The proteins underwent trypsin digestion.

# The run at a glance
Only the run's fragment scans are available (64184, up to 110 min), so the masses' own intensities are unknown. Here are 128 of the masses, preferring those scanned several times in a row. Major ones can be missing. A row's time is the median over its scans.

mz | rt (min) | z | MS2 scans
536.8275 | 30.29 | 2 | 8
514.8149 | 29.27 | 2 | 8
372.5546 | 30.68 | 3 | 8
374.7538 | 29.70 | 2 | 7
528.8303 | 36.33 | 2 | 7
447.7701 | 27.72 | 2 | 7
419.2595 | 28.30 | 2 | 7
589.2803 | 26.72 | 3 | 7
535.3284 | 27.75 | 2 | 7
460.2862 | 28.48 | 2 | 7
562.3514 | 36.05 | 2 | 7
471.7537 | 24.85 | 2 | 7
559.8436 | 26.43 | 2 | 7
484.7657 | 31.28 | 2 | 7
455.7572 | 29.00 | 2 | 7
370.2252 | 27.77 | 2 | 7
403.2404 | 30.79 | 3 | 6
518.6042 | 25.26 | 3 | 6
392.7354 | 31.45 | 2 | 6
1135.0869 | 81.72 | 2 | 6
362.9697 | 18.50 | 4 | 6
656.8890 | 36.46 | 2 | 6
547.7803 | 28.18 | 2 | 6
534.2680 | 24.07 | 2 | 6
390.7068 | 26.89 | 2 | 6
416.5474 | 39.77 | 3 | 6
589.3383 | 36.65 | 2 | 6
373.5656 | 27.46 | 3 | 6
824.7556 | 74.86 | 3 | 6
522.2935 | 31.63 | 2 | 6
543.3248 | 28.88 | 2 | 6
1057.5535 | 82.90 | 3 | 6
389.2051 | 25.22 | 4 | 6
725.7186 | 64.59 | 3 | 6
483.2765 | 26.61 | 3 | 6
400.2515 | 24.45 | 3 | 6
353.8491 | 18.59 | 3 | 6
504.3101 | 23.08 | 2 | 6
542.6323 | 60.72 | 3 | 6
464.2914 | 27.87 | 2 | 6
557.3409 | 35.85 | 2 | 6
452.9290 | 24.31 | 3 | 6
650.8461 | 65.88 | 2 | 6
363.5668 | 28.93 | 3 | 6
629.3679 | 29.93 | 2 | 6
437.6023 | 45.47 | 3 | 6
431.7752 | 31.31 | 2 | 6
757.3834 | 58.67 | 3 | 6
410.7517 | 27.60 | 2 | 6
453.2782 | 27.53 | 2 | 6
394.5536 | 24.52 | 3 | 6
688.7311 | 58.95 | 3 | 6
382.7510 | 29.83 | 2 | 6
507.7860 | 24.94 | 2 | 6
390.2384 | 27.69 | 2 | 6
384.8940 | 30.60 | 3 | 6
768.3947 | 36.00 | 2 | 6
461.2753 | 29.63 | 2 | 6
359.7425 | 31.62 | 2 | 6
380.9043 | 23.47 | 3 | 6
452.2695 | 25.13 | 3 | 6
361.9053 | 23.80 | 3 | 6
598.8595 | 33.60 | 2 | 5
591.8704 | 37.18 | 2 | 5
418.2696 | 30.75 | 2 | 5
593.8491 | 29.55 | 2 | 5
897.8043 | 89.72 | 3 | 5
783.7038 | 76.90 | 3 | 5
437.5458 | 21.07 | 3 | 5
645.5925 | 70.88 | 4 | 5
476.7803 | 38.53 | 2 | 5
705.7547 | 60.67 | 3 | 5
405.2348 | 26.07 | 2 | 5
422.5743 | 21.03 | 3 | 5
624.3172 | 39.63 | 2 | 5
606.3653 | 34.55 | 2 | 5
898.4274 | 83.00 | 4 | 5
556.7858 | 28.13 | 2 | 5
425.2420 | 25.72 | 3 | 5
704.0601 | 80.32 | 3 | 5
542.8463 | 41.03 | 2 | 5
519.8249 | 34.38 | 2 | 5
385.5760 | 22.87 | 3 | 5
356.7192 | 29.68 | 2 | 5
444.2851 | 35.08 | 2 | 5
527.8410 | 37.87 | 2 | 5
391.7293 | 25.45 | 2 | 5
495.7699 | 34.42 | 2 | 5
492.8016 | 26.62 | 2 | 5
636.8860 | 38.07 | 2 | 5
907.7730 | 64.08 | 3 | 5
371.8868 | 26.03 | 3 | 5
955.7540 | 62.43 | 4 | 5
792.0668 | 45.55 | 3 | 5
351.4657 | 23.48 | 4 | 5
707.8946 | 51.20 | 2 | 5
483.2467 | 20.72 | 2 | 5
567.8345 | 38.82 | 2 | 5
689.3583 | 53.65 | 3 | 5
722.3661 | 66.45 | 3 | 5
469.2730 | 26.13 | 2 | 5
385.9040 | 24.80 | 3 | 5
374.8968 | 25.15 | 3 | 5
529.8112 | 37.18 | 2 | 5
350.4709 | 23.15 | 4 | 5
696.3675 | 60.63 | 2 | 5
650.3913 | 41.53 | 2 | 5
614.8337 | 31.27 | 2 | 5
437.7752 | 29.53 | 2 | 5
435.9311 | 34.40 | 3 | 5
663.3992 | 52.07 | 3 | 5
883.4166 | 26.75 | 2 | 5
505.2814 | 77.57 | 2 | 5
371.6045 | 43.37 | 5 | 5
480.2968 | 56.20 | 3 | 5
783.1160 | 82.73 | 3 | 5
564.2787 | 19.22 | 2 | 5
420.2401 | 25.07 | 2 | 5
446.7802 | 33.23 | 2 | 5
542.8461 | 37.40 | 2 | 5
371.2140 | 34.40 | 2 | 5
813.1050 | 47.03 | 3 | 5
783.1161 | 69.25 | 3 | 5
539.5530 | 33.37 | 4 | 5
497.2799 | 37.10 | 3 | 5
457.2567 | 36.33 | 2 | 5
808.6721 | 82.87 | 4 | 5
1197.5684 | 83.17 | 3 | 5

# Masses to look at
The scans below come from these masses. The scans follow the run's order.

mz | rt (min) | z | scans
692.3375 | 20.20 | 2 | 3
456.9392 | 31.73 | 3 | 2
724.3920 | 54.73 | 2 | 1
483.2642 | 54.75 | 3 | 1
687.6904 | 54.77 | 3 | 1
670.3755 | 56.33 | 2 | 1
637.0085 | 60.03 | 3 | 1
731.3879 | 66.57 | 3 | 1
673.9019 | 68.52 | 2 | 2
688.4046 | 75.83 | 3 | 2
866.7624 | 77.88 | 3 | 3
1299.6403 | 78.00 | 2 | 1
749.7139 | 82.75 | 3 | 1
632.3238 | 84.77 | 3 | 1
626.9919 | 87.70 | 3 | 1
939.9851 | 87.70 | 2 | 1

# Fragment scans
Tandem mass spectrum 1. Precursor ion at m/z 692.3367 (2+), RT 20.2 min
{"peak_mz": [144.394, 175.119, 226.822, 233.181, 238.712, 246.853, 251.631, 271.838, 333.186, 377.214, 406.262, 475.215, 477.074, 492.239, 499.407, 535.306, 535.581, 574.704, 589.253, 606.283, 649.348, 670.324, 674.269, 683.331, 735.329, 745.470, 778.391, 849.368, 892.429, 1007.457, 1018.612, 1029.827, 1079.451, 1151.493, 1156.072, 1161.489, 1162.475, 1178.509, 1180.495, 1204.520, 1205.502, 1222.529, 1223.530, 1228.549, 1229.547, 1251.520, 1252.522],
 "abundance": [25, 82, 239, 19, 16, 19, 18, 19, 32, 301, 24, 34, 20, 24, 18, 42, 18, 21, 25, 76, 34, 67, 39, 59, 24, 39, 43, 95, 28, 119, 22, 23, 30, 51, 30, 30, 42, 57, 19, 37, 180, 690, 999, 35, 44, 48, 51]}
Proposed peptide: [+304.2071]-TENENDTTR, probability 0.99
Annotated peaks: y1 = 175.119, y3 = 377.214, y4 = 492.239, y5 = 606.283, y6 = 735.329, y7 = 849.368, b1 = 406.262, b2 = 535.306, b3 = 649.348, b4 = 778.391, b5 = 892.429, b6 = 1007.457, y4-NH3 = 475.215, y5-NH3 = 589.253, p-H2O++ = 683.331

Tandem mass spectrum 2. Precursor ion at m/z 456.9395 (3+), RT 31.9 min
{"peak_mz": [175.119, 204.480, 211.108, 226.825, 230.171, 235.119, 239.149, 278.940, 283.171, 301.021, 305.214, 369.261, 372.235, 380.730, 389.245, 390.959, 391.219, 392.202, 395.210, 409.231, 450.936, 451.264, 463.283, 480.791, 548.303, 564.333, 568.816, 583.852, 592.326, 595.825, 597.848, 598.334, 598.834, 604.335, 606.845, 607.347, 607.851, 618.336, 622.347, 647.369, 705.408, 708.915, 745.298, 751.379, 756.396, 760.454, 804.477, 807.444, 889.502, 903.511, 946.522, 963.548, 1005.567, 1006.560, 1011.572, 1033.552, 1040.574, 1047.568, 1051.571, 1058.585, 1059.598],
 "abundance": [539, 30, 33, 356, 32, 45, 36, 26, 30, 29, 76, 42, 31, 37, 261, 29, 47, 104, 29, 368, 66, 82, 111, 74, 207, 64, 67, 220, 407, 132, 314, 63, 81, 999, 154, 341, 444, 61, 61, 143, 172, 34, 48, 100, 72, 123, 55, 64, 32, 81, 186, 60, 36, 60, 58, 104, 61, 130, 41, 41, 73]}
Proposed peptide: [+304.2071]-TGELVRPHR, probability 0.99
Annotated peaks: y1 = 175.119, y3 = 409.231, y4++ = 283.171, y6++ = 389.245, y8 = 963.548, b2 = 463.283, b3 = 592.326, b4 = 705.408, b5 = 804.477, b6++ = 480.791, b8++ = 597.848, y3-H2O = 391.219, y3-NH3 = 392.202, y4-NH3 = 548.303, y5-NH3 = 647.369, y6-NH3 = 760.454, y6-NH3++ = 380.730, y7-NH3 = 889.502, y8-NH3 = 946.522, a3 = 564.333, p-H2O+++ = 450.936, p-NH3+++ = 451.264, int(PH) = 235.119, int(LVR) = 369.261, intact tag = 305.214

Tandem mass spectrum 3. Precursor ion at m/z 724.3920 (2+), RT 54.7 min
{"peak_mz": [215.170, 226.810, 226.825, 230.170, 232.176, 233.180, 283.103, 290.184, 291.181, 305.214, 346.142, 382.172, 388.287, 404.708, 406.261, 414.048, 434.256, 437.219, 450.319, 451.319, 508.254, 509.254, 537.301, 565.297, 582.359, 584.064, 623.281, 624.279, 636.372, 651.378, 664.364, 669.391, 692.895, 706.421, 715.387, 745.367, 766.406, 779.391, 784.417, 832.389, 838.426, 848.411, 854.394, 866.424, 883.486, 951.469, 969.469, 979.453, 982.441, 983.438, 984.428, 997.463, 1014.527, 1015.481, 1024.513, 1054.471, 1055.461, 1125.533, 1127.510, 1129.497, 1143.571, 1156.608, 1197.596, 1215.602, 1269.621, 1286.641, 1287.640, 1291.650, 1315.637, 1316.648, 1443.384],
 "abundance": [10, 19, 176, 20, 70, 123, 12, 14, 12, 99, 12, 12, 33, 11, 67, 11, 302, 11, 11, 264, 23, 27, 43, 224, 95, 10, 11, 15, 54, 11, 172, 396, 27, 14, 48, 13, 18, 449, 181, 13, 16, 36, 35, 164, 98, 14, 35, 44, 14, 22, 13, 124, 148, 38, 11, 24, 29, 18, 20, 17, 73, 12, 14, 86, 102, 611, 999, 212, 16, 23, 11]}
Proposed peptide: [+304.2071]-EMVDSMK[+304.2071], probability 0.99
Annotated peaks: y1 = 451.319, y2 = 582.359, y3 = 669.391, y4 = 784.417, y5 = 883.486, y6 = 1014.527, b1 = 434.256, b2 = 565.297, b3 = 664.364, b4 = 779.391, b5 = 866.424, b6 = 997.463, y3-H2O = 651.378, y4-H2O = 766.406, b5-H2O = 848.411, b6-H2O = 979.453, a1 = 406.261, a2 = 537.301, a3 = 636.372, a5 = 838.426, a6 = 969.469, p-H2O++ = 715.387, int(MVD) = 346.142, intact tag = 305.214

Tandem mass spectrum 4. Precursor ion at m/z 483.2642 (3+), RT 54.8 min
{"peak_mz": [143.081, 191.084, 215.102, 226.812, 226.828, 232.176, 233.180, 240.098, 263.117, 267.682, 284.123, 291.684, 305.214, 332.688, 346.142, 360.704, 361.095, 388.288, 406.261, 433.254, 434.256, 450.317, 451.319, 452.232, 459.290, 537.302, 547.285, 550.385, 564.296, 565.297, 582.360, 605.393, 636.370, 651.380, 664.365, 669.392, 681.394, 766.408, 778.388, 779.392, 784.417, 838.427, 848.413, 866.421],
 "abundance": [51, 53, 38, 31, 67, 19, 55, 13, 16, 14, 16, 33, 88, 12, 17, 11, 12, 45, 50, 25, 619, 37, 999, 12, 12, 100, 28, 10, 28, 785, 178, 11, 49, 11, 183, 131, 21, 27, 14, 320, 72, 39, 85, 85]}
The same neutral mass as scan 3, in a different charge state and at about the same time. Recurring here: scan 3's b2, b3, b4, b5, y1, y2, y3 and y4.
Proposed peptide: [+304.2071]-EMVDSMK[+304.2071], probability 0.99
Annotated peaks: y1 = 451.319, y2 = 582.360, y2++ = 291.684, y3 = 669.392, y4 = 784.417, b1 = 434.256, b2 = 565.297, b3 = 664.365, b4 = 779.392, b5 = 866.421, y3-H2O = 651.380, y4-H2O = 766.408, b2-H2O = 547.285, b5-H2O = 848.413, a1 = 406.261, a2 = 537.302, a3 = 636.370, a5 = 838.427, int(VD) = 215.102, int(MVD) = 346.142, intact tag = 305.214

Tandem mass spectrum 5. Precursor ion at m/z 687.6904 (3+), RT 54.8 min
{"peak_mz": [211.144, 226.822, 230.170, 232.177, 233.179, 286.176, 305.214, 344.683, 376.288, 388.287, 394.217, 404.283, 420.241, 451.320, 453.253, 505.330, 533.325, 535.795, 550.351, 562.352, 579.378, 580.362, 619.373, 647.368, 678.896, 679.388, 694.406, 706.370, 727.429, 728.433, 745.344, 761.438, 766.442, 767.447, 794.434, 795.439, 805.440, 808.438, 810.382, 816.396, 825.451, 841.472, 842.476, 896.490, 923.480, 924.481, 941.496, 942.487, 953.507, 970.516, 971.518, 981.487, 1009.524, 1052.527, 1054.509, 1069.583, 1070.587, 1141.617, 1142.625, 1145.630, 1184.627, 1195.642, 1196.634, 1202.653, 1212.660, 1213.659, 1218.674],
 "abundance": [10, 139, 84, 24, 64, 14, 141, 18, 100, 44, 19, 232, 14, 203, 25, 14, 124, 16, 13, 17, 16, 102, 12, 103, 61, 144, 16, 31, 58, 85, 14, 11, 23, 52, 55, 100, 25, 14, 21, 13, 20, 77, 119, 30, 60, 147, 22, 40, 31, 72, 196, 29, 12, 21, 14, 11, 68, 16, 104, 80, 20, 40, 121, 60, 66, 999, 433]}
Proposed peptide: [+304.2071]-N[+0.9840]GGATVFGM[+15.9949]PNDQK[+304.2071], probability 0.90
Annotated peaks: y1 = 451.320, y2 = 579.378, y3 = 694.406, y5++ = 453.253, y6 = 1052.527, b1 = 420.241, b5 = 706.370, b6 = 805.440, b8 = 1009.524, y2-NH3 = 562.352, intact tag = 305.214

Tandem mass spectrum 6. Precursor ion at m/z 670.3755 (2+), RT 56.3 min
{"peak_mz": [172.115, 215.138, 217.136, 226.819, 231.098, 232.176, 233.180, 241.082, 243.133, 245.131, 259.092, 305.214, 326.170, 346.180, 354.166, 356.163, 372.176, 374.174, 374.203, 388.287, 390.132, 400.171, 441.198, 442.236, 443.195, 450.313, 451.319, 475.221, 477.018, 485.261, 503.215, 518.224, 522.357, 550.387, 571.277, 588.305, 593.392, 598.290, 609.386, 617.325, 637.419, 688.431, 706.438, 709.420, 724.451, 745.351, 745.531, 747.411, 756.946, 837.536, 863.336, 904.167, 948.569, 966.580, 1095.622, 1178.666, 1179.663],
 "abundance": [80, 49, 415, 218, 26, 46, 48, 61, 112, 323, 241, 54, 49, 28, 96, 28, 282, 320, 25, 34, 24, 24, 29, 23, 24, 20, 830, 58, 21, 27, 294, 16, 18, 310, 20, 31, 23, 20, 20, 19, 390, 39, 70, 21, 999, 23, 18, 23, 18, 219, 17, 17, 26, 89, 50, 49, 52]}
Proposed peptide: MLEEISSVK[+304.2071], probability 0.99
Annotated peaks: y1 = 451.319, y2 = 550.387, y3 = 637.419, y4 = 724.451, y5 = 837.536, y6 = 966.580, y7 = 1095.622, b2 = 245.131, b3 = 374.174, b4 = 503.215, y4-H2O = 706.438, y6-H2O = 948.569, b3-H2O = 356.163, b5-H2O = 598.290, a2 = 217.136, a3 = 346.180, a4 = 475.221, int(LE-CO) = 215.138, int(EE-CO) = 231.098, int(EE-H2O) = 241.082, int(LE) = 243.133, int(EE) = 259.092, int(LEE-H2O) = 354.166, int(LEE) = 372.176, int(LEEI) = 485.261, intact tag = 305.214

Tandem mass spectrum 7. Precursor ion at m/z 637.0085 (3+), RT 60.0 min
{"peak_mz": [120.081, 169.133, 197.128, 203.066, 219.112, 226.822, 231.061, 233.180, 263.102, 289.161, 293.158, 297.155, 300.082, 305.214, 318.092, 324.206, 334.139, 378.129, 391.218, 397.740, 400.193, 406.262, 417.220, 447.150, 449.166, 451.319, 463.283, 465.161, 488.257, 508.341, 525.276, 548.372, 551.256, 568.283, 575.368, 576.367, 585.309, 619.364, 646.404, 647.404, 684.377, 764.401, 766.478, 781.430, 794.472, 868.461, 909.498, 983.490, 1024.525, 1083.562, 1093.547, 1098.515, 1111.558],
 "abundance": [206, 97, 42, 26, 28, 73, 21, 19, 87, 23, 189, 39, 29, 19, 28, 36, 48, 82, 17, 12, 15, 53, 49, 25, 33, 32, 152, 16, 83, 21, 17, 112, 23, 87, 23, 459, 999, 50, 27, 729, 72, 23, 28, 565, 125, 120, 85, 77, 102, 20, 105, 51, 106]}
Proposed peptide: none found

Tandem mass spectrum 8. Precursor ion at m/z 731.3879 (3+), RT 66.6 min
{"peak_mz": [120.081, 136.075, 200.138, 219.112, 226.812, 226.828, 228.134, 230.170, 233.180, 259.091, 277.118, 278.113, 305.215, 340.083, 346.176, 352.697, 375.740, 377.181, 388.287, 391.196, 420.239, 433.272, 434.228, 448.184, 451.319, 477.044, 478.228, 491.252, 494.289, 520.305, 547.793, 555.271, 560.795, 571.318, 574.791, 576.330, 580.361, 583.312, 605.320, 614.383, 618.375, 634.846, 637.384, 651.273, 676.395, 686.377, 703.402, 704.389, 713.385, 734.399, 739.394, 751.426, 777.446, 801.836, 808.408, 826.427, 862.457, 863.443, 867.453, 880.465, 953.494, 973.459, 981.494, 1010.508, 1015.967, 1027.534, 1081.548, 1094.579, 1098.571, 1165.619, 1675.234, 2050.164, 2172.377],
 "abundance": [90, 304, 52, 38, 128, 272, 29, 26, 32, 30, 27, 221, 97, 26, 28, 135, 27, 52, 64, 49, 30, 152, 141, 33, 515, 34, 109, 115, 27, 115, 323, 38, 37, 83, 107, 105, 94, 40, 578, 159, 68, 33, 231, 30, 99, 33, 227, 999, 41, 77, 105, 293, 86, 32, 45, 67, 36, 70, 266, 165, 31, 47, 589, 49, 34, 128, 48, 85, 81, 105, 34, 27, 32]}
Proposed peptide: [+304.2071]-DGQVYNIAFENGEK[+304.2071], probability 0.99
Annotated peaks: y1 = 451.319, y2 = 580.361, y3 = 637.384, y4 = 751.426, y5 = 880.465, y6 = 1027.534, y7 = 1098.571, b1 = 420.239, b3 = 605.320, b4 = 704.389, b5 = 867.453, b6 = 981.494, b7 = 1094.579, b8 = 1165.619, y4-NH3 = 734.399, y5-H2O = 862.457, y5-NH3 = 863.443, y6-NH3 = 1010.508, y7-NH3 = 1081.548, b4-H2O = 686.377, a4 = 676.395, a6 = 953.494, int(QV-CO) = 200.138, int(AF) = 219.112, int(QV) = 228.134, int(FE) = 277.118, int(YN) = 278.113, int(VYN) = 377.181, int(QVY) = 391.196, int(FENG) = 448.184, F immonium = 120.081, Y immonium = 136.075, intact tag = 305.215

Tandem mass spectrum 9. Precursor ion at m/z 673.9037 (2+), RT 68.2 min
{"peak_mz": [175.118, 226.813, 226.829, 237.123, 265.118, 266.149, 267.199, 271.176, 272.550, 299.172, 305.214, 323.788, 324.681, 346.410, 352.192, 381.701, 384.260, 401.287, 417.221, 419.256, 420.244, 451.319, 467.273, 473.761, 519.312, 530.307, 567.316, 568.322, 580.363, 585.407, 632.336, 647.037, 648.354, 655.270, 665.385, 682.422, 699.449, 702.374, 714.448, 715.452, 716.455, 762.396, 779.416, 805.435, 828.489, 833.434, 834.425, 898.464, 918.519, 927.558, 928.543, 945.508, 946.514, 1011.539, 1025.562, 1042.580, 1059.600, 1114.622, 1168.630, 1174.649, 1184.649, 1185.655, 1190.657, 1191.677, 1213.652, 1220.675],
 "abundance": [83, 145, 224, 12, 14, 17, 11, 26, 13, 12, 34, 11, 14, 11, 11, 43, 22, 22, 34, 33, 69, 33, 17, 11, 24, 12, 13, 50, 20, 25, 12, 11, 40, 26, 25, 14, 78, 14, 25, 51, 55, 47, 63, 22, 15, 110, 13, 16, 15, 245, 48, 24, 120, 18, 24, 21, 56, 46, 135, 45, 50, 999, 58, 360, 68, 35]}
Proposed peptide: [+304.2071]-DVENALLIR, probability 0.99
Annotated peaks: y1 = 175.118, y3 = 401.287, y5 = 585.407, y6 = 699.449, y7 = 828.489, y8 = 927.558, b1 = 420.244, b2 = 519.312, b3 = 648.354, b4 = 762.396, b5 = 833.434, b6 = 946.514, b7 = 1059.600, y2-NH3 = 271.176, y3-NH3 = 384.260, y6-NH3 = 682.422, b7-NH3 = 1042.580, a5 = 805.435, a6 = 918.519, p-NH3++ = 665.385, int(NAL) = 299.172, intact tag = 305.214

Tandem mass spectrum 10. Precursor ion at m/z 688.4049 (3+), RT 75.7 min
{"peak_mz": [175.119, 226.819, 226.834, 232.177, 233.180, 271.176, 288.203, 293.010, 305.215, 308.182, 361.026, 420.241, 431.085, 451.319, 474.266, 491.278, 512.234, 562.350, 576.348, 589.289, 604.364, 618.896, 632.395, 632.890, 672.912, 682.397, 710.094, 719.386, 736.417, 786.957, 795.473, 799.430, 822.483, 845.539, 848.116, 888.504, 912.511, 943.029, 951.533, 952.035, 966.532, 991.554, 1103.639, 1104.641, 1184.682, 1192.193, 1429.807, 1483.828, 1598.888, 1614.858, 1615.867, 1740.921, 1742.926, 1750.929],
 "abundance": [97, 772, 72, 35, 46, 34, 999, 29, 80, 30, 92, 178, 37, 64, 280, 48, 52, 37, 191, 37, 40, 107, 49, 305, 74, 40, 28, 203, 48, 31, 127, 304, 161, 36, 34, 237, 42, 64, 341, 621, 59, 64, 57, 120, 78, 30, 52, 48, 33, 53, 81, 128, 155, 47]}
Proposed peptide: [+304.2071]-N[+0.9840]ALDK[+304.2071]IPLDADLR, probability 0.99
Annotated peaks: y1 = 175.119, y2 = 288.203, y4 = 474.266, y5 = 589.289, y7 = 799.430, y8 = 912.511, y9++ = 672.912, y12++ = 822.483, b1 = 420.241, b2 = 491.278, b3 = 604.364, b4 = 719.386, b5++ = 576.348, b6++ = 632.890, b9++ = 795.473, b11++ = 888.504, y2-NH3 = 271.176, p-H2O+++ = 682.397, int(PLDAD) = 512.234, intact tag = 305.215

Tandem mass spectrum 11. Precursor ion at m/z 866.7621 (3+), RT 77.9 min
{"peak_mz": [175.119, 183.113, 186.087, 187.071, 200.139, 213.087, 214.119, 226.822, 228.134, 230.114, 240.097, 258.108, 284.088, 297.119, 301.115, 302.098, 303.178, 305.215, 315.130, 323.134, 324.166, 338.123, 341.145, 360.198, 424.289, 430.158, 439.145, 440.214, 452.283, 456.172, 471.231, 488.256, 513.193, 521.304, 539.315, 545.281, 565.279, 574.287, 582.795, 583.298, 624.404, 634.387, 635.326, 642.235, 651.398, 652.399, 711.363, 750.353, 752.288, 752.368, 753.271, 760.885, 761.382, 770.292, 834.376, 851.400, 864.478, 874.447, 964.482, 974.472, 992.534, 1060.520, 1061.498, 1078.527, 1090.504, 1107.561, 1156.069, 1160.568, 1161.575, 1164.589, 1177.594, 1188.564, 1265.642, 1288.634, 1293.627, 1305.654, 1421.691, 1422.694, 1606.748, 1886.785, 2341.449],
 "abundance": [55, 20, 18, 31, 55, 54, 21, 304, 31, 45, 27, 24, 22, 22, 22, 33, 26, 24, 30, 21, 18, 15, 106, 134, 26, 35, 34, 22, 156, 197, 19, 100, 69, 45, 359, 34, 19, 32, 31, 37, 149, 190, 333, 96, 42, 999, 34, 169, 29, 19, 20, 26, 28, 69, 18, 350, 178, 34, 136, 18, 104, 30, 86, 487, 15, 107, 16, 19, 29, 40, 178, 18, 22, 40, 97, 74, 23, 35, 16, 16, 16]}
Proposed peptide: [+304.2071]-FSLPDQDGEQVNLTDFQGQR, probability 0.99
Annotated peaks: y1 = 175.119, y2 = 303.178, y3 = 360.198, y4 = 488.256, y5 = 635.326, y6 = 750.353, y7 = 851.400, y8 = 964.482, y9 = 1078.527, y10 = 1177.594, y11 = 1305.654, y14 = 1606.748, b1 = 452.283, b2 = 539.315, b3 = 652.399, b5 = 864.478, b6 = 992.534, b7 = 1107.561, b8 = 1164.589, b9 = 1293.627, b10 = 1421.691, y4-NH3 = 471.231, y7-NH3 = 834.376, y9-H2O = 1060.520, y9-NH3 = 1061.498, y10-NH3 = 1160.568, y11-NH3 = 1288.634, b2-H2O = 521.304, b3-H2O = 634.387, a1 = 424.289, a3 = 624.404, int(QG) = 186.087, int(GE) = 187.071, int(QV-CO) = 200.139, int(PD) = 213.087, int(VN) = 214.119, int(QV) = 228.134, int(EQ-CO) = 230.114, int(EQ-H2O) = 240.097, int(EQ) = 258.108, int(DGE-H2O) = 284.088, int(GEQ-H2O) = 297.119, int(QDG) = 301.115, int(DGE) = 302.098, int(GEQ) = 315.130, int(PDQ) = 341.145, int(QDGE) = 430.158, int(PDQD) = 456.172, int(PDQDG) = 513.193, int(PDQDGE) = 642.235, intact tag = 305.215, b10 isotope = 1422.694

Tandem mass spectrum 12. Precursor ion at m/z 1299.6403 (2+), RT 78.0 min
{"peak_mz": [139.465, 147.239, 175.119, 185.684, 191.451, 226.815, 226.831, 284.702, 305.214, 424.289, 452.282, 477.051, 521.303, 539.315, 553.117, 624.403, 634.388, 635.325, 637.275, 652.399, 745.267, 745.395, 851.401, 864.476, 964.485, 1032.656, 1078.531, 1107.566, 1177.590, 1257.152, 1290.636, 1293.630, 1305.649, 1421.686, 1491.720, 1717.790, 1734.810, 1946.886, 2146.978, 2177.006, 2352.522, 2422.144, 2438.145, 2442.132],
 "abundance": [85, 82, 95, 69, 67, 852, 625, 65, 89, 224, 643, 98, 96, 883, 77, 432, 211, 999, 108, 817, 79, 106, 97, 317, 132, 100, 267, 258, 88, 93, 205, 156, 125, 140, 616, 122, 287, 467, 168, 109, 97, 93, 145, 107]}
Same neutral mass as scan 11, at another charge and at about the same time. The peaks in common include scan 11's b10, y1, y5, y7, y8, y9, y10 and y11.
Proposed peptide: [+304.2071]-FSLPDQDGEQVNLTDFQGQR, probability 0.99
Annotated peaks: y1 = 175.119, y5 = 635.325, y7 = 851.401, y8 = 964.485, y9 = 1078.531, y10 = 1177.590, y11 = 1305.649, y13 = 1491.720, y15 = 1734.810, y17 = 1946.886, y19 = 2146.978, b1 = 452.282, b2 = 539.315, b3 = 652.399, b5 = 864.476, b7 = 1107.566, b9 = 1293.630, b10 = 1421.686, y15-NH3 = 1717.790, b2-H2O = 521.303, b3-H2O = 634.388, a1 = 424.289, a3 = 624.403, p-H2O++ = 1290.636, intact tag = 305.214

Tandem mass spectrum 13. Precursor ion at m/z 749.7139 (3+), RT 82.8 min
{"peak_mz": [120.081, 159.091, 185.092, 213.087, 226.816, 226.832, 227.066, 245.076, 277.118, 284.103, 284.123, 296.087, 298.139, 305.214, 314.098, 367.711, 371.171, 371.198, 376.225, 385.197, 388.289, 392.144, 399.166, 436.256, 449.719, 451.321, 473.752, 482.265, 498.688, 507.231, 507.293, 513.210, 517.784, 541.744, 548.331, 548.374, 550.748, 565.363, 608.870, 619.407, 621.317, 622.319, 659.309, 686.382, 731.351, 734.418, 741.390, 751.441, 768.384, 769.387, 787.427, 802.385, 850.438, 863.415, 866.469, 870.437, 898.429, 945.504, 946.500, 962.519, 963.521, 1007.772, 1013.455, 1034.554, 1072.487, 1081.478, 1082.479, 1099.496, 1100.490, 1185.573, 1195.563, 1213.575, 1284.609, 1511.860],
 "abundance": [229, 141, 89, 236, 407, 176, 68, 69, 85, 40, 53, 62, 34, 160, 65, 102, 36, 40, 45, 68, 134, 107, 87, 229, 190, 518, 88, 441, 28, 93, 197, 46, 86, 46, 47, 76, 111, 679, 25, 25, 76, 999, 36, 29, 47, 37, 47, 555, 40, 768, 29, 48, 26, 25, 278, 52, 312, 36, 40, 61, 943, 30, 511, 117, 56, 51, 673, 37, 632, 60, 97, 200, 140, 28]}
Proposed peptide: [+304.2071]-MADFEDSLAPDWNK[+304.2071], probability 0.99
Annotated peaks: y1 = 451.321, y2 = 565.363, y3 = 751.441, y3++ = 376.225, y4 = 866.469, y5 = 963.521, y5++ = 482.265, y6 = 1034.554, y6++ = 517.784, b1 = 436.256, b2 = 507.293, b3 = 622.319, b4 = 769.387, b5 = 898.429, b6 = 1013.455, b7 = 1100.490, b8 = 1213.575, b9 = 1284.609, y2-NH3 = 548.331, y3-NH3 = 734.418, y3-NH3++ = 367.711, y5-H2O = 945.504, y5-NH3 = 946.500, y5-NH3++ = 473.752, b7-H2O = 1082.479, b8-H2O = 1195.563, a4 = 741.390, a5 = 870.437, a7 = 1072.487, a8 = 1185.573, int(PD-CO) = 185.092, int(PD) = 213.087, int(ED-H2O) = 227.066, int(ED) = 245.076, int(FE) = 277.118, int(APD) = 284.123, int(DFE) = 392.144, int(PDW) = 399.166, int(PDWN) = 513.210, F immonium = 120.081, W immonium = 159.091, intact tag = 305.214

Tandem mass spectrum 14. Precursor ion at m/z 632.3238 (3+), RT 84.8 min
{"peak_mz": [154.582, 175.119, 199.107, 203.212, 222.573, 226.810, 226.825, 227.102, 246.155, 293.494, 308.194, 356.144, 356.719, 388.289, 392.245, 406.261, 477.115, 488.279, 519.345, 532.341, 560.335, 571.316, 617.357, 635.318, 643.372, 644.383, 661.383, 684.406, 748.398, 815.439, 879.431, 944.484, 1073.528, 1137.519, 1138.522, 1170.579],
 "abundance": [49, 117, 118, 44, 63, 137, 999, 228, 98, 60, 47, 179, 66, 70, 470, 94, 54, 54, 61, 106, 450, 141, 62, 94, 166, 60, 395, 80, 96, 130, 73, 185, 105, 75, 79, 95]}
Proposed peptide: [+304.2071]-SPATPEEMLM[+15.9949]EIAR, probability 0.98
Annotated peaks: y1 = 175.119, y2 = 246.155, y4 = 488.279, y5 = 635.318, y6 = 748.398, y7 = 879.431, y9 = 1137.519, b1 = 392.245, b3 = 560.335, b4 = 661.383, y5-CH4SO = 571.316, y6-CH4SO = 684.406, y7-CH4SO = 815.439, y8-CH4SO = 944.484, y9-CH4SO = 1073.528, y10-CH4SO = 1170.579, b4-H2O = 643.372, a3 = 532.341, int(TP) = 199.107, int(PE) = 227.102, int(PEE) = 356.144, y9 isotope = 1138.522

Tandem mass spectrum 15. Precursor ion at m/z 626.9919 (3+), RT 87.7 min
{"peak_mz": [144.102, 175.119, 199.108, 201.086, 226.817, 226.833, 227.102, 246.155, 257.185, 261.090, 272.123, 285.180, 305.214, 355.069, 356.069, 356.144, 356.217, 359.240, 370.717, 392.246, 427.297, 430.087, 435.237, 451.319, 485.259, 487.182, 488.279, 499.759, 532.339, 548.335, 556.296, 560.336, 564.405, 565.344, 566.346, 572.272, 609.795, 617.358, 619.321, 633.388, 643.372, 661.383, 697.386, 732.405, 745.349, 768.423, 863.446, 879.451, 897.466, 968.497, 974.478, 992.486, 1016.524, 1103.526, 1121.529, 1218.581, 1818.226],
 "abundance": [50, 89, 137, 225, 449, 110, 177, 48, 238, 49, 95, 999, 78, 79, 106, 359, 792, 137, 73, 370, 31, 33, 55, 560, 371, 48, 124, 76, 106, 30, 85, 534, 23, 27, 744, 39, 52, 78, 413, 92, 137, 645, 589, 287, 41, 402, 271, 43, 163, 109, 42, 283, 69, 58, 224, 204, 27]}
Compared with scan 14, the neutral mass is about 16.00 Da lighter. Shared peaks include scan 14's b1, b3, b4, y1, y2 and y4. Moved by the same mass: scan 14's y5 to 619.321, y6 to 732.405, y7 to 863.446, y9 to 1121.529.
Proposed peptide: [+304.2071]-SPATPEEMLMEIAR, probability 0.99
Annotated peaks: y1 = 175.119, y2 = 246.155, y3 = 359.240, y4 = 488.279, y5 = 619.321, y6 = 732.405, y7 = 863.446, y8 = 992.486, y9 = 1121.529, y10 = 1218.581, y10++ = 609.795, b1 = 392.246, b3 = 560.336, b4 = 661.383, b7 = 1016.524, y8-H2O = 974.478, y9-H2O = 1103.526, b4-H2O = 643.372, a3 = 532.339, a4 = 633.388, int(PEE) = 356.144, int(PEEM) = 487.182, intact tag = 305.214

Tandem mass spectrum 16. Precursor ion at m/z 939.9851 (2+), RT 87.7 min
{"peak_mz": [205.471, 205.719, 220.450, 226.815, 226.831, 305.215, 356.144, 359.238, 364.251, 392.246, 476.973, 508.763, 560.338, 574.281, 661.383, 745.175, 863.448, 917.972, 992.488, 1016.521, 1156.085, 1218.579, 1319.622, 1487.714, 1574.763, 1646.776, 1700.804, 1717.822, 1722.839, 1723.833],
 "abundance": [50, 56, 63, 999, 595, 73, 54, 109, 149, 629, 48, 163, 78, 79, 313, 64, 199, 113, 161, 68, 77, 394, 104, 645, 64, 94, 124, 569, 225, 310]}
The same neutral mass as scan 15, in a different charge state and at about the same time. The peaks in common include scan 15's b1, b3, b4, b7, y3, y7, y8 and y10.
Proposed peptide: [+304.2071]-SPATPEEMLMEIAR, probability 0.90
Annotated peaks: y3 = 359.238, y7 = 863.448, y8 = 992.488, y10 = 1218.579, y11 = 1319.622, y13 = 1487.714, b1 = 392.246, b3 = 560.338, b4 = 661.383, b7 = 1016.521, a1 = 364.251, int(PEE) = 356.144, intact tag = 305.215

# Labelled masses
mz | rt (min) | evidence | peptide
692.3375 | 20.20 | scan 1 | [+304.2071]-TENENDTTR
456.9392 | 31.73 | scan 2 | [+304.2071]-TGELVRPHR
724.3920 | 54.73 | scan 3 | [+304.2071]-EMVDSMK[+304.2071]
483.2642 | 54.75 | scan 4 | [+304.2071]-EMVDSMK[+304.2071]
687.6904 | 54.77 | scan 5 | [+304.2071]-N[+0.9840]GGATVFGM[+15.9949]PNDQK[+304.2071]
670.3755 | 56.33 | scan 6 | MLEEISSVK[+304.2071]
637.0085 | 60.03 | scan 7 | unknown
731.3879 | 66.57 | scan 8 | [+304.2071]-DGQVYNIAFENGEK[+304.2071]
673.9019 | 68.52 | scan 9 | [+304.2071]-DVENALLIR
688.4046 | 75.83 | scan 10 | [+304.2071]-N[+0.9840]ALDK[+304.2071]IPLDADLR
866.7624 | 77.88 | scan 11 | [+304.2071]-FSLPDQDGEQVNLTDFQGQR
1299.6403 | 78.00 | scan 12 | [+304.2071]-FSLPDQDGEQVNLTDFQGQR
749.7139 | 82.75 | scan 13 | [+304.2071]-MADFEDSLAPDWNK[+304.2071]
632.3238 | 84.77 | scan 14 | [+304.2071]-SPATPEEMLM[+15.9949]EIAR
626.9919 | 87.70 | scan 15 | [+304.2071]-SPATPEEMLMEIAR
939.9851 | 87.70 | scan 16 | [+304.2071]-SPATPEEMLMEIAR